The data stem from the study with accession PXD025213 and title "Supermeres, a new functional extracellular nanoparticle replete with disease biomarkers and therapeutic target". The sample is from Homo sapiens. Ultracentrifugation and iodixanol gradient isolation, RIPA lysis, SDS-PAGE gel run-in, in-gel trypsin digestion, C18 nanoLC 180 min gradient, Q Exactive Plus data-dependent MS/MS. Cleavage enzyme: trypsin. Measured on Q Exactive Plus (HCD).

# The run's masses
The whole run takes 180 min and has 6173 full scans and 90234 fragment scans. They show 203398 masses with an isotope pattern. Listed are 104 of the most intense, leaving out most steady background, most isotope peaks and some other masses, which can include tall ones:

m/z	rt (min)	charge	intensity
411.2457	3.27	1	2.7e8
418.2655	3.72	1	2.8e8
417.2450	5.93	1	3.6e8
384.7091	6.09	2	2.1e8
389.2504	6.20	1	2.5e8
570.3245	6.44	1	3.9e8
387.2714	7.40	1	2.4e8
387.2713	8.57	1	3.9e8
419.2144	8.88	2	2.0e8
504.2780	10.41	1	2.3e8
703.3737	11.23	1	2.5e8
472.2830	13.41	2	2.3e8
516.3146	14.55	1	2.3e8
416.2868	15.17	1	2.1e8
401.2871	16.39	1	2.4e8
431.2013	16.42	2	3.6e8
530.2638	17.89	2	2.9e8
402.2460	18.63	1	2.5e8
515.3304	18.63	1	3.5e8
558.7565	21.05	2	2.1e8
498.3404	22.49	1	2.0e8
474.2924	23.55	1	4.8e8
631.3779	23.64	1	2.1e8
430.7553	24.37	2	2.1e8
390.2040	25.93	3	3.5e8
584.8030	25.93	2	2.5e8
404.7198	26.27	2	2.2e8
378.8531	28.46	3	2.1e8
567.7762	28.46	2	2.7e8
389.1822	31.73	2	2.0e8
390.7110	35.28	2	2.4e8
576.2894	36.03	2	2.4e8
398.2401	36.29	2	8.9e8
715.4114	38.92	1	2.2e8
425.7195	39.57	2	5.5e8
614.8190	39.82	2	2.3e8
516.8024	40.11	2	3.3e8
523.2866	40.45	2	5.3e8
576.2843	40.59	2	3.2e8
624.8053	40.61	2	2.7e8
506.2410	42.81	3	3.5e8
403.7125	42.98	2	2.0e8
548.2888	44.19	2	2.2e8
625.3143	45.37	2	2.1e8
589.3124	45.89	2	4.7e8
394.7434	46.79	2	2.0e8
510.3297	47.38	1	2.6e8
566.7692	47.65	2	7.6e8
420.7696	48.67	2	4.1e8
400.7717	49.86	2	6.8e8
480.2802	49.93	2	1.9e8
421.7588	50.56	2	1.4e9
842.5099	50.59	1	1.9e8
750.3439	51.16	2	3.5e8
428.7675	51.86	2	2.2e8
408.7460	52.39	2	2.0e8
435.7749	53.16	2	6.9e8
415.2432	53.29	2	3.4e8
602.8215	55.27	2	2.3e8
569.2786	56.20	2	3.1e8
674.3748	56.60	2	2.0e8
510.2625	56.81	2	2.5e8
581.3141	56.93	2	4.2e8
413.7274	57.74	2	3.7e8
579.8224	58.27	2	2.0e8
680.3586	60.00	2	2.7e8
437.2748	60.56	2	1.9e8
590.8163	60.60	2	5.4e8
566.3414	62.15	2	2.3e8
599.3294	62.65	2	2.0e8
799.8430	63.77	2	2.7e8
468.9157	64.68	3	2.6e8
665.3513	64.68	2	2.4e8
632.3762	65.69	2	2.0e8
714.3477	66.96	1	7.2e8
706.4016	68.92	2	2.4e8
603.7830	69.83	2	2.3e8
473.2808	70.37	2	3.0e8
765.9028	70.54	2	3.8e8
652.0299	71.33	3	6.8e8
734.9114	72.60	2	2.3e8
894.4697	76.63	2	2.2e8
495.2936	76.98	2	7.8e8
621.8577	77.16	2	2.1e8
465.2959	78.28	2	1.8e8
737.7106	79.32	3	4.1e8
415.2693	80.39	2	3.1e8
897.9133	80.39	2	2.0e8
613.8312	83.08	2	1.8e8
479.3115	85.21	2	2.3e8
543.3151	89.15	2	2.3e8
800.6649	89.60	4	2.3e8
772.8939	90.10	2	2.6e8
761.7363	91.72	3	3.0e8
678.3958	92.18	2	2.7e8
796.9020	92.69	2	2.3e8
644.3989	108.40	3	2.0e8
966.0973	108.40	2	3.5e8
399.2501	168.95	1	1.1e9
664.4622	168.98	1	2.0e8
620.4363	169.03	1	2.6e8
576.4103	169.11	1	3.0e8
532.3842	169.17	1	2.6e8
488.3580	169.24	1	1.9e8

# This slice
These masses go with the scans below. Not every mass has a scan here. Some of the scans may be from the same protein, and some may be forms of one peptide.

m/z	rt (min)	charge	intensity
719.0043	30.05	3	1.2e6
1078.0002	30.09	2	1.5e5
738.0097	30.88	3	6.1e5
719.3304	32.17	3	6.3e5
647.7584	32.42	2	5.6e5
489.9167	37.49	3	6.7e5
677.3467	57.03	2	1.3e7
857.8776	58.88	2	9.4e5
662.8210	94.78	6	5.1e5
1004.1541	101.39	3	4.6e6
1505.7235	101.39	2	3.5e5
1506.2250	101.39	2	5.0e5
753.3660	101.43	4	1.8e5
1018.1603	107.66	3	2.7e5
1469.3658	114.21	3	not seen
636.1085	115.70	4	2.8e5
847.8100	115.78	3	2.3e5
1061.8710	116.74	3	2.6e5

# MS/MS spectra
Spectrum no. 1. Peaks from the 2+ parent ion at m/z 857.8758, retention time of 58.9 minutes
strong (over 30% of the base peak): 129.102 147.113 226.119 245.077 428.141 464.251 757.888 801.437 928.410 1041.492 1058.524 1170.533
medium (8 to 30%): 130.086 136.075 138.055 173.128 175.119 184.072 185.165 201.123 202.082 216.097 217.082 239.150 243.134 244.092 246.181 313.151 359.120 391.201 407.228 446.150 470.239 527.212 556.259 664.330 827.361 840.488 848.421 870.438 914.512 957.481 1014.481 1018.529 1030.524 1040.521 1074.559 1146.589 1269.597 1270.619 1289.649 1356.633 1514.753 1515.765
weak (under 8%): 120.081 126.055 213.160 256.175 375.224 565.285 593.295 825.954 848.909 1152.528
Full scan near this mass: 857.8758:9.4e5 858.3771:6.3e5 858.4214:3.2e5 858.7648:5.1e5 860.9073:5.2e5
Plausible peptides:
1. DENSVELTM[Dioxidation]AEGPYK, probability 90%
Source protein: Neutral alpha-glucosidase AB (GANAB, Q14697)
Interpreted peaks: y1-H2O+ at 129.10 | y1-NH3+ at 130.09 | immonium Y at 136.08 | y1+ at 147.11 | NS-H2O internal at 184.07 | NS internal at 202.08 | EN-CO internal at 216.10 | a2+ at 217.08 | EL internal at 243.13 | EN internal at 244.09 | b2+ at 245.08 | b3+ at 359.12 | y3+ at 407.23 | b4-H2O+ at 428.14 | b4+ at 446.15 | y4+ at 464.25 | b5-H2O+ at 527.21 | y5+ at 593.30 | y6+ at 664.33 | y7+ at 827.36 | y8+ at 928.41 | y9+ at 1041.49 | y10-H2O+ at 1152.53 | y10+ at 1170.53 | y11+ at 1269.60 | y12+ at 1356.63

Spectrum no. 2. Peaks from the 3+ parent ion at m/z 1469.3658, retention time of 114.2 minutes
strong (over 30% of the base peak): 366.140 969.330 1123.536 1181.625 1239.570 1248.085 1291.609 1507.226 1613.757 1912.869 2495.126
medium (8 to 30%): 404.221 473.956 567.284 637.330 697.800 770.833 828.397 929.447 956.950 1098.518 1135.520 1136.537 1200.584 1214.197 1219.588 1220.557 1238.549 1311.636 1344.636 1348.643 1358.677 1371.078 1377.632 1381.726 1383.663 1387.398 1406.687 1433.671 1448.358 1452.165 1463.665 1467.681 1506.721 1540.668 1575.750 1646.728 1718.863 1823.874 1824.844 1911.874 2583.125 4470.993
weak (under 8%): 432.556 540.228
Plausible peptides:
1. SSEC[Carbamidomethyl]M[Oxidation]KDDPITLFVALSPQGTAQGELFLDDGHTFNYQTR isolated at M+1, probability 90%
Source protein: Neutral alpha-glucosidase AB (GANAB, Q14697)
Interpreted peaks: y3+ at 404.22 | y4+ at 567.28 | b13++ at 770.83 | y6+ at 828.40 | y7+ at 929.45 | y16++ at 956.95 | b8+ at 969.33 | y19-NH3++ at 1098.52 | y9+ at 1123.54 | y20++ at 1135.52 | y10-H2O+ at 1220.56 | y10+ at 1238.55 | y22-NH3++ at 1239.57 | y22++ at 1248.09 | y23++ at 1291.61 | y25++ at 1383.66 | y27++ at 1506.72 | y27++ 13C at 1507.23 | b13+ at 1540.67 | b29-NH3++ at 1575.75 | y13+ at 1613.76 | y31++ at 1718.86 | b16+ at 1823.87 | y16+ at 1912.87 | y22+ at 2495.13

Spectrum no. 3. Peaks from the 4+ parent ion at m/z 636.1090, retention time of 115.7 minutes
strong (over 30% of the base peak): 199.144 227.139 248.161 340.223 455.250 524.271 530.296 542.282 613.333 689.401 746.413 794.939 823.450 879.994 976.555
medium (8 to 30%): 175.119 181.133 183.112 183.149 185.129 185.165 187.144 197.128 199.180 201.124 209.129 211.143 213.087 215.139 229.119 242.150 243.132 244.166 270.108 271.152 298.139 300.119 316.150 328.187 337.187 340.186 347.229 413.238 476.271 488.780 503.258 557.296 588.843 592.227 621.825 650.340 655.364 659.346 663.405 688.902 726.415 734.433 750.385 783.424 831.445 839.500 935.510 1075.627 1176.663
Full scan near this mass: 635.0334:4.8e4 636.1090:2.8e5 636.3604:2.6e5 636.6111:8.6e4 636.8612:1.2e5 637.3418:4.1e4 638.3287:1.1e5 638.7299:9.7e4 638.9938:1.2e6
Plausible peptides:
1. [Acetyl]-ALLDSLQLGPDSLTVHLIHEVTK, probability 90%
Source protein: Neutral alpha-glucosidase AB (GANAB, Q14697)
Interpreted peaks: SL-H2O internal at 183.11 | LT-CO internal at 187.14 | LT-H2O internal at 197.13 | a2+ at 199.14 | SL internal at 201.12 | b2-H2O+ at 209.13 | PD internal at 213.09 | LT internal at 215.14 | b2+ at 227.14 | LD internal at 229.12 | LQ internal at 242.15 | y2+ at 248.16 | GPD internal at 270.11 | LDS-H2O internal at 298.14 | PDS internal at 300.12 | LDS internal at 316.15 | b3+ at 340.22 | y3+ at 347.23 | b4+ at 455.25 | y4+ at 476.27 | y8++ at 488.78 | b5-H2O+ at 524.27 | y14+++ at 530.30 | b5+ at 542.28 | y10++ at 588.84 | y5+ at 613.33 | b6+ at 655.36 | y12++ at 688.90 | y12++ 13C at 689.40 | y6+ at 726.42 | y13++ at 746.41 | b7+ at 783.42 | y14++ at 794.94 | y15++ at 823.45 | y7+ at 839.50 | y16++ at 879.99 | y8+ at 976.56 | y9+ at 1075.63

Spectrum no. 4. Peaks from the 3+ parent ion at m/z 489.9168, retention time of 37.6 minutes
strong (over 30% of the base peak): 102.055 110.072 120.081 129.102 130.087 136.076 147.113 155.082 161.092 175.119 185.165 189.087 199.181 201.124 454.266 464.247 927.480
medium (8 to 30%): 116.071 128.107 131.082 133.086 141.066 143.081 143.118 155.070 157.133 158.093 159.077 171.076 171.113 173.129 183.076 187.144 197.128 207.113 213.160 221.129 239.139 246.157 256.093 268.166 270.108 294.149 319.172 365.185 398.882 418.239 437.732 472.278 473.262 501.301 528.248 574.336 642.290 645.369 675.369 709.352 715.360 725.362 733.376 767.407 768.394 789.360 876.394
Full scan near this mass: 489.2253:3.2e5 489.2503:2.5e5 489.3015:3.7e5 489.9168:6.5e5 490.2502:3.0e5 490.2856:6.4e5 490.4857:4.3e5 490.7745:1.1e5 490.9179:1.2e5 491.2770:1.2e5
Plausible peptides:
1. ASDPGLPAEEPKEK, probability 80%
2. something else, probability 20%
Source protein: Multifunctional protein CAD (CAD, P27708), if the peptide is right
Interpreted peaks: immonium E at 102.06 | y1-H2O+ at 129.10 | y1-NH3+ at 130.09 | a2+ at 131.08 | b2-H2O+ at 141.07 | y1+ at 147.11 | b2+ at 159.08 | b3-H2O+ at 256.09 | y11+++ at 398.88 | y8++ at 464.25 | y4+ at 501.30 | b8+ at 709.35 | y8+ at 927.48
Looks chimeric with: TSFNYAM[Oxidation]K (2+), giving b2+ at 189.09 | y2+ at 294.15 | y3+ at 365.19 | y4+ at 528.25 | y5+ at 642.29 | y6+ at 789.36 | y7+ at 876.39

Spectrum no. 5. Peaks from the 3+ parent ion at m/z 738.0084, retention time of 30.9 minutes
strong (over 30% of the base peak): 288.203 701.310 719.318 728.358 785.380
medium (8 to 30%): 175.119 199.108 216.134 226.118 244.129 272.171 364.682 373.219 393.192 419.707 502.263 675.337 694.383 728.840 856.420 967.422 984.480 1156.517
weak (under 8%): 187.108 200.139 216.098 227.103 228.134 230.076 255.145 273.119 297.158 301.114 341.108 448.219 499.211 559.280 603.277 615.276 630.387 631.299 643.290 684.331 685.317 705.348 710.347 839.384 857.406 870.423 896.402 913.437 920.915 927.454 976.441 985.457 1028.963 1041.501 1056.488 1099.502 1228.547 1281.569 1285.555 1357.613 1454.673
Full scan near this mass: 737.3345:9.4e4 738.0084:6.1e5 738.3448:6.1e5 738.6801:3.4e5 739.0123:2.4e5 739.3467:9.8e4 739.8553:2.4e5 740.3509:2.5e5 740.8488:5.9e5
Plausible peptides:
1. VSQGSKDPAE[Carbamidomethyl]GDGAQPEETPR, probability 45%
2. [Carbamidomethyl]-VSQGSKDPAEGDGAQPEETPR, probability 25%
3. something else, probability 30%
Too few site-determining ions to place the modification firmly.
Source protein: Neutral alpha-glucosidase AB (GANAB, Q14697), if the peptide is right
Interpreted peaks (first sequence): y1+ at 175.12 | b2+ at 187.11 | TP internal at 199.11 | SQ internal at 216.10 | SK internal at 216.13 | QP internal at 226.12 | PE internal at 227.10 | GDG internal at 230.08 | KD internal at 244.13 | y2-NH3+ at 255.15 | y2+ at 272.17 | SQG internal at 273.12 | b3-H2O+ at 297.16 | GDGA internal at 301.11 | y6++ at 364.68 | y3+ at 373.22 | y7-H2O++ at 419.71 | y4+ at 502.26 | y5+ at 631.30 | b13++ at 643.29 | b7-H2O+ at 684.33 | b7-NH3+ at 685.32 | y6-H2O+ at 710.35 | y6+ at 728.36 | y7-NH3+ at 839.38 | y7+ at 856.42 | b9+ at 870.42 | y17++ at 920.92 | y8+ at 927.45 | y9+ at 984.48 | b10+ at 1056.49 | y10+ at 1099.50 | y11+ at 1156.52 | b12+ at 1228.55 | b13+ at 1285.56

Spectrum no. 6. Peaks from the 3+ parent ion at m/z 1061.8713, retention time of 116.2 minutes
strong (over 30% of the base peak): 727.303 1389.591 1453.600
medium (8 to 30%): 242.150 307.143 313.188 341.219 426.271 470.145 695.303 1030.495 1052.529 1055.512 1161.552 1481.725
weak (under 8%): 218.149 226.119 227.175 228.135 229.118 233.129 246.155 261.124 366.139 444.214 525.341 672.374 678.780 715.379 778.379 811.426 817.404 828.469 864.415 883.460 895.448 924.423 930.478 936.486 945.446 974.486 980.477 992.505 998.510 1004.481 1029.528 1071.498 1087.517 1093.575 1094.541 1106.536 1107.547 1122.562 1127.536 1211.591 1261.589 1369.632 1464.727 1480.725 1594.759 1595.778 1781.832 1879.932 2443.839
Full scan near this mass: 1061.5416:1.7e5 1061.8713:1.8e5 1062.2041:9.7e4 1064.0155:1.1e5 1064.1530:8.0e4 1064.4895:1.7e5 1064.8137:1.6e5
Plausible peptides:
1. AQILVLTYPLIGNYGIPPDEM[Oxidation]DEFGLC[Carbamidomethyl]K isolated at M+1, probability 50%
2. AQILVLTYPLIGN[Deamidated]YGIPPDEM[Oxidation]DEFGLC[Carbamidomethyl]K, probability 5%
3. something else, probability 45%
Deamidation and a 13C precursor both add about 1 Da.
Source protein: Multifunctional protein CAD (CAD, P27708), if the peptide is right
Interpreted peaks (first sequence): y2+ at 307.14 | b3+ at 313.19 | b4+ at 426.27 | b5+ at 525.34 | y11++ at 678.78 | y12-CH4SO++ at 695.30 | y12++ at 727.30 | y12+ at 1453.60

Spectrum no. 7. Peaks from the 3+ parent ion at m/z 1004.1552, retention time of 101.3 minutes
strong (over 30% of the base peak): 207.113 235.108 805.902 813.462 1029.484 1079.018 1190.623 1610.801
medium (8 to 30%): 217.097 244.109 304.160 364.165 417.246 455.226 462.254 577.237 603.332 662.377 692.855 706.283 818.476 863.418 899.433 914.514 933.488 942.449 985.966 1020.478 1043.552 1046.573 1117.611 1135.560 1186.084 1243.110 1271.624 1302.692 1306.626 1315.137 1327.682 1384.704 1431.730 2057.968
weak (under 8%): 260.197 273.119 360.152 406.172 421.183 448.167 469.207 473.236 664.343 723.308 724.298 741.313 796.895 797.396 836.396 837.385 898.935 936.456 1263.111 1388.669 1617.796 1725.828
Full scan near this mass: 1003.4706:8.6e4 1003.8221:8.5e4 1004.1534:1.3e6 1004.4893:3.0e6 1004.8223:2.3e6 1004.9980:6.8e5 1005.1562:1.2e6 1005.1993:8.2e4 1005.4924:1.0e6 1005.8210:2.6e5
Plausible peptides:
1. FSFSGNTLVSSSADPEGHFETPIWIER, probability 99%
Source protein: Neutral alpha-glucosidase AB (GANAB, Q14697)
Interpreted peaks: a2+ at 207.11 | b2-H2O+ at 217.10 | b2+ at 235.11 | GNT internal at 273.12 | y2+ at 304.16 | SGNT internal at 360.15 | b3-H2O+ at 364.17 | FSGN internal at 406.17 | y3+ at 417.25 | PEGH internal at 421.18 | b4+ at 469.21 | y4+ at 603.33 | y10++ at 664.34 | y11++ at 692.86 | b7-H2O+ at 723.31 | b7-NH3+ at 724.30 | y13-H2O++ at 796.90 | y13-NH3++ at 797.40 | y13++ at 805.90 | y6+ at 813.46 | b8-H2O+ at 836.40 | b8-NH3+ at 837.39 | y14++ at 863.42 | y15++ at 898.94 | y15++ 13C at 899.43 | y7+ at 914.51 | b9-NH3+ at 936.46 | y16++ at 942.45 | y17++ at 985.97 | y18-H2O++ at 1020.48 | y18++ at 1029.48 | y8+ at 1043.55 | y19++ at 1079.02 | y20++ at 1135.56 | y21++ at 1186.08 | y9+ at 1190.62 | y22++ at 1243.11 | y23-NH3++ at 1263.11 | y23++ at 1271.62 | y24-NH3++ at 1306.63 | y24++ at 1315.14 | y10+ at 1327.68 | y11+ at 1384.70 | y25++ at 1388.67 | y13+ at 1610.80 | y14+ at 1725.83 | y18+ at 2057.97

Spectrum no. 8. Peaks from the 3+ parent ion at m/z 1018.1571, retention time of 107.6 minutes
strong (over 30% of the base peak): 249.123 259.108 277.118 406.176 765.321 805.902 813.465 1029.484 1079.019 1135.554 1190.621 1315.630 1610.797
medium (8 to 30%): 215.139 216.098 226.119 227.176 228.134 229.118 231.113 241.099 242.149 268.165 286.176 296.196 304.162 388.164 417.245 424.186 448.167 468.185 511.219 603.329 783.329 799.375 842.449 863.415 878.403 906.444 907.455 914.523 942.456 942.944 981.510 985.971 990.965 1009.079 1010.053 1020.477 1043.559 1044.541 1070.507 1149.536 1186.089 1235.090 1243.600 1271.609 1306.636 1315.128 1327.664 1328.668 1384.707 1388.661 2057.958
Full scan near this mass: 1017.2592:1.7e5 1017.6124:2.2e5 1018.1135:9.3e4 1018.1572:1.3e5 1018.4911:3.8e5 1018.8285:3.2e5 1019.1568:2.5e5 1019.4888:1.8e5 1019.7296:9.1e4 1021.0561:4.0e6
Compared with scan 7, the neutral mass is about 42.01 Da heavier. Shared peaks include scan 7's y18+, y18++, y19++, y20++, y21++, y23++, y24++ and y25++. Shifted by that mass: scan 7's b2+ to 277.12, b4+ to 511.22.
Plausible peptides:
1. [Acetyl]-FSFSGNTLVSSSADPEGHFETPIWIER, probability 85%
2. something else, probability 15%
Source protein: Neutral alpha-glucosidase AB (GANAB, Q14697)
Interpreted peaks: TL internal at 215.14 | NT internal at 216.10 | a2+ at 249.12 | b2-H2O+ at 259.11 | b2+ at 277.12 | y2+ at 304.16 | b3-H2O+ at 406.18 | y3+ at 417.25 | b3+ at 424.19 | b4+ at 511.22 | y4+ at 603.33 | b7-H2O+ at 765.32 | b7+ at 783.33 | y13++ at 805.90 | y6+ at 813.47 | y14++ at 863.42 | b8-H2O+ at 878.40 | y7+ at 914.52 | y16++ at 942.46 | y17++ at 985.97 | y18-H2O++ at 1020.48 | y18++ at 1029.48 | y8+ at 1043.56 | y19-NH3++ at 1070.51 | y19++ at 1079.02 | y20++ at 1135.55 | y21++ at 1186.09 | y9+ at 1190.62 | y23++ at 1271.61 | y24-NH3++ at 1306.64 | y24++ at 1315.13 | y24++ 13C at 1315.63 | y10+ at 1327.66 | y10+ 13C at 1328.67 | y11+ at 1384.71 | y25++ at 1388.66 | y13+ at 1610.80 | y18+ at 2057.96

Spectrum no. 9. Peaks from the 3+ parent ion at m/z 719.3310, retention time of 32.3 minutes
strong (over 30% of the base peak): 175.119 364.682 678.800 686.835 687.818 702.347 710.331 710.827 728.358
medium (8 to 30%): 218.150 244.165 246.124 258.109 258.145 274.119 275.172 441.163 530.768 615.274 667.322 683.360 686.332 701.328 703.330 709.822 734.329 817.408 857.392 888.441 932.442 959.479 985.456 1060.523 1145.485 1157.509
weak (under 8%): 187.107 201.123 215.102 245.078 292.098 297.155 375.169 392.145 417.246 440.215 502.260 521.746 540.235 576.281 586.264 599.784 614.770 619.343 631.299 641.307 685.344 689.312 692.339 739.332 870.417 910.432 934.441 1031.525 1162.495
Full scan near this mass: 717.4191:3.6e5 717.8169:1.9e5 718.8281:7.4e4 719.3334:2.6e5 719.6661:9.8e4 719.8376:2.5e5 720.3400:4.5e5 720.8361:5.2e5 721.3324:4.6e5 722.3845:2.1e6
Plausible peptides:
1. VSQGSKDPAEGDGAQ[Deamidated]PEETPR, probability 99%
Source protein: Neutral alpha-glucosidase AB (GANAB, Q14697)
Interpreted peaks: y1+ at 175.12 | b2+ at 187.11 | AEG internal at 258.11 | b3-H2O+ at 297.16 | y6++ at 364.68 | y4+ at 502.26 | b12++ at 586.26 | b13++ at 614.77 | y5+ at 631.30 | b7+ at 702.35 | y6+ at 728.36 | y7+ at 857.39 | b9+ at 870.42 | y8-H2O+ at 910.43 | y9+ at 985.46 | y11+ at 1157.51

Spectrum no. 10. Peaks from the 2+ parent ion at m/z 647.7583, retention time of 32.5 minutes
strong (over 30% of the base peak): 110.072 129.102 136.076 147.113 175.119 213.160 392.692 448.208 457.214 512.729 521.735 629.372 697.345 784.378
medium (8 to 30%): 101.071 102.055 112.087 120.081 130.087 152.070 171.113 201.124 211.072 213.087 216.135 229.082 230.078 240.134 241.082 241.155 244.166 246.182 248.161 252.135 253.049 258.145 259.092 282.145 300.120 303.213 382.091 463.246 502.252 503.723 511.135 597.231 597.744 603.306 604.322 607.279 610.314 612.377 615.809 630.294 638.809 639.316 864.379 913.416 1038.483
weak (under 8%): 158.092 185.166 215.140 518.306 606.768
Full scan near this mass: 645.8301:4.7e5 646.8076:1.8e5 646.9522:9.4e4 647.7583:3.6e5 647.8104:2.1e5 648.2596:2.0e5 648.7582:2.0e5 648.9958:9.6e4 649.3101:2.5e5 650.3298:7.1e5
Plausible peptides:
1. TC[Trioxidation]EESSFC[Carbamidomethyl]KR, probability 90%
Source protein: Neutral alpha-glucosidase AB (GANAB, Q14697)
Interpreted peaks: immonium E at 102.06 | immonium R-NH3 at 112.09 | immonium F at 120.08 | y1-NH3+ at 158.09 | y1+ at 175.12 | EE-H2O internal at 241.08 | b2+ at 253.05 | EE internal at 259.09 | y2+ at 303.21 | b3+ at 382.09 | y6++ at 392.69 | y7-H2O++ at 448.21 | y7++ at 457.21 | y3+ at 463.25 | b4+ at 511.14 | y8-H2O++ at 512.73 | y8++ at 521.74 | y9++ at 597.23 | y4+ at 610.31 | y5+ at 697.35 | y6+ at 784.38 | y7+ at 913.42

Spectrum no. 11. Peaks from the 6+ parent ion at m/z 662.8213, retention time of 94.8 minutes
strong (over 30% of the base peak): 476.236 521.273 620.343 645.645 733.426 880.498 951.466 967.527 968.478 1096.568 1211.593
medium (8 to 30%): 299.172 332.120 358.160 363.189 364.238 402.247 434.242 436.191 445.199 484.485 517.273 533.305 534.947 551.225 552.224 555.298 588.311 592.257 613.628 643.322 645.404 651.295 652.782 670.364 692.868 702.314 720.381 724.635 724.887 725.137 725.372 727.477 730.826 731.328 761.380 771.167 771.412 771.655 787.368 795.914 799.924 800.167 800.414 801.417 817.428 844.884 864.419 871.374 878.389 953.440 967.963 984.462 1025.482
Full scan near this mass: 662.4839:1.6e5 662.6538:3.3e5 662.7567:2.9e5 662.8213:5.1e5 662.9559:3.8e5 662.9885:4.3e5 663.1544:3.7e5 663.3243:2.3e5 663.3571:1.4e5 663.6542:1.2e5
Plausible peptides:
1. THSDSKPYGPM[Oxidation]SVGLDFSLPGMEHVYGIPEHADNLR isolated at M+2, probability 90%
Source protein: Neutral alpha-glucosidase AB (GANAB, Q14697)
Interpreted peaks: y6++ at 363.19 | y3+ at 402.25 | y8++ at 476.24 | y4+ at 517.27 | PGMEH internal at 552.22 | y5+ at 588.31 | y17+++ at 645.65 | PGMEHV internal at 651.30 | b12++ at 652.78 | b13++ at 702.31 | y6+ at 725.37 | b14++ at 730.83 | b14++ 13C at 731.33 | y20+++ at 761.38 | b15++ at 787.37 | b16++ at 844.88 | y8+ at 951.47 | y17++ at 967.96

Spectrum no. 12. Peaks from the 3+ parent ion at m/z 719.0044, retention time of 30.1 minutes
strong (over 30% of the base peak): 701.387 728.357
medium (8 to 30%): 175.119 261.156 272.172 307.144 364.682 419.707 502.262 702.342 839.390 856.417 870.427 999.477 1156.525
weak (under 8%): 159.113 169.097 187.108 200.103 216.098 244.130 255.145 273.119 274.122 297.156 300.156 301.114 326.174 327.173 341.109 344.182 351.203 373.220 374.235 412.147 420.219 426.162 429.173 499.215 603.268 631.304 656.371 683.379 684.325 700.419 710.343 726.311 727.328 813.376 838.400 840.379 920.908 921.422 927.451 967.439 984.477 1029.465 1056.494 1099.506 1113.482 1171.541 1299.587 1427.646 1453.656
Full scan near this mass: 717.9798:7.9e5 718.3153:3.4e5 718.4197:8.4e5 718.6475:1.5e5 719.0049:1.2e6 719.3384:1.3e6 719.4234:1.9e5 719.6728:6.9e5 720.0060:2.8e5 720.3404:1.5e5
Against scan 9, the neutral mass is about 0.98 Da lighter. Recurring here: scan 9's b2+, b7+, b9+, y1+, y4+, y5+, y6+ and y6++. Moved by the same mass: that scan's y7+ to 856.42, y9+ to 984.48, y11+ to 1156.53.
Plausible peptides:
1. VSQGSKDPAEGDGAQPEETPR, probability 99%
Source protein: Neutral alpha-glucosidase AB (GANAB, Q14697)
Interpreted peaks: a2+ at 159.11 | b2-H2O+ at 169.10 | y1+ at 175.12 | b2+ at 187.11 | AQ internal at 200.10 | SQ internal at 216.10 | KD internal at 244.13 | y2-NH3+ at 255.15 | y2+ at 272.17 | SQG internal at 273.12 | b3-H2O+ at 297.16 | GDGA internal at 301.11 | y6++ at 364.68 | y3+ at 373.22 | y7-H2O++ at 419.71 | y4+ at 502.26 | y5+ at 631.30 | b7-H2O+ at 684.33 | b7+ at 702.34 | y6-H2O+ at 710.34 | y14++ at 727.33 | y6+ at 728.36 | y7-H2O+ at 838.40 | y7-NH3+ at 839.39 | y16-NH3++ at 840.38 | y7+ at 856.42 | b9+ at 870.43 | y8+ at 927.45 | y9-NH3+ at 967.44 | y9+ at 984.48 | b10+ at 999.48 | b11+ at 1056.49 | y10+ at 1099.51 | y11+ at 1156.53 | b14+ at 1299.59 | b15+ at 1427.65 | y14+ at 1453.66

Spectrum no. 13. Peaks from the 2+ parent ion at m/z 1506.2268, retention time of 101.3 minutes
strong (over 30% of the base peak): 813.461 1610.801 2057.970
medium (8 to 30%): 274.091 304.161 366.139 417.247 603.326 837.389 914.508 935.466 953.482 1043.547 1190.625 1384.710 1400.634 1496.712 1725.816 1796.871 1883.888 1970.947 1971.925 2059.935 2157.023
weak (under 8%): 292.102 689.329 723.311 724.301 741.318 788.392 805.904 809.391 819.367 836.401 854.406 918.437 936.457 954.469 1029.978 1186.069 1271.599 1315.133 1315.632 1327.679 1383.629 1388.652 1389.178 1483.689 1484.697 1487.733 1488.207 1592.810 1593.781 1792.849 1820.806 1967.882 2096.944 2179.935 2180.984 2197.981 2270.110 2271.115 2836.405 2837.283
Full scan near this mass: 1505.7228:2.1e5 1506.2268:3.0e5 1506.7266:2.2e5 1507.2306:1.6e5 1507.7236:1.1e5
Plausible peptides:
1. FSFSGNTLVSSSADPEGHFETPIWIER isolated at M+1, probability 99%
Source protein: Neutral alpha-glucosidase AB (GANAB, Q14697)
Interpreted peaks: y2+ at 304.16 | y3+ at 417.25 | y4+ at 603.33 | b7-H2O+ at 723.31 | b7-NH3+ at 724.30 | b7+ at 741.32 | y13++ at 805.90 | y6+ at 813.46 | b8-H2O+ at 836.40 | b8-NH3+ at 837.39 | b8+ at 854.41 | y7+ at 914.51 | b9-H2O+ at 935.47 | b9-NH3+ at 936.46 | b9+ at 953.48 | y8+ at 1043.55 | y21++ at 1186.07 | y9+ at 1190.63 | y23++ at 1271.60 | y24++ at 1315.13 | y24++ 13C at 1315.63 | y10+ at 1327.68 | b14-NH3+ at 1383.63 | y11+ at 1384.71 | y25++ at 1388.65 | b14+ at 1400.63 | precursor-H2O++ at 1496.71 | y13-H2O+ at 1592.81 | y13-NH3+ at 1593.78 | y13+ at 1610.80 | y14+ at 1725.82 | y15+ at 1796.87 | b18+ at 1820.81 | y16+ at 1883.89 | b19+ at 1967.88 | y17+ at 1970.95 | y18+ at 2057.97 | b20+ at 2096.94 | y19+ at 2157.02 | b21-H2O+ at 2179.94 | b21+ at 2197.98 | y20+ at 2270.11 | y20+ 13C at 2271.12

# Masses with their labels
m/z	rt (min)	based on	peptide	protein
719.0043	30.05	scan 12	VSQGSKDPAEGDGAQPEETPR	GANAB
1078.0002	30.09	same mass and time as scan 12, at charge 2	VSQGSKDPAEGDGAQPEETPR	GANAB
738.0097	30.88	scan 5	VSQGSKDPAE[Carbamidomethyl]GDGAQPEETPR (only a guess)	GANAB, if the peptide is right
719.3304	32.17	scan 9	VSQGSKDPAEGDGAQ[Deamidated]PEETPR	GANAB
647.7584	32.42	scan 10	TC[Trioxidation]EESSFC[Carbamidomethyl]KR	GANAB
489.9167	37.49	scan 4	ASDPGLPAEEPKEK (uncertain)	CAD, if the peptide is right
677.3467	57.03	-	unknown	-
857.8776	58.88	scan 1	DENSVELTM[Dioxidation]AEGPYK	GANAB
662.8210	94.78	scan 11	THSDSKPYGPM[Oxidation]SVGLDFSLPGMEHVYGIPEHADNLR isolated at M+2	GANAB
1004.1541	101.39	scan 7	FSFSGNTLVSSSADPEGHFETPIWIER	GANAB
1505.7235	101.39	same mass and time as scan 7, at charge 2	FSFSGNTLVSSSADPEGHFETPIWIER	GANAB
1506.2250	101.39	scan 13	FSFSGNTLVSSSADPEGHFETPIWIER isolated at M+1	GANAB
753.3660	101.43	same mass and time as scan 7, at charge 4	FSFSGNTLVSSSADPEGHFETPIWIER	GANAB
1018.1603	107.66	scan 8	[Acetyl]-FSFSGNTLVSSSADPEGHFETPIWIER	GANAB
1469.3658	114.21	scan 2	SSEC[Carbamidomethyl]M[Oxidation]KDDPITLFVALSPQGTAQGELFLDDGHTFNYQTR isolated at M+1	GANAB
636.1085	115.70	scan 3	[Acetyl]-ALLDSLQLGPDSLTVHLIHEVTK	GANAB
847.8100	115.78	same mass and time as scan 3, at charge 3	[Acetyl]-ALLDSLQLGPDSLTVHLIHEVTK	GANAB
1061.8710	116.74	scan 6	AQILVLTYPLIGNYGIPPDEM[Oxidation]DEFGLC[Carbamidomethyl]K isolated at M+1 (uncertain)	CAD, if the peptide is right

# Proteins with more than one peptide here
- Scans 1, 2, 3, 7, 8, 9, 10, 11, 12 and 13: 7 peptides of Neutral alpha-glucosidase AB (GANAB, Q14697). These scans cover residues 40-49, 62-84, 134-148, 186-206, 232-267, 819-857 and 865-891 of its 944 residues. Scan 5 may belong here too.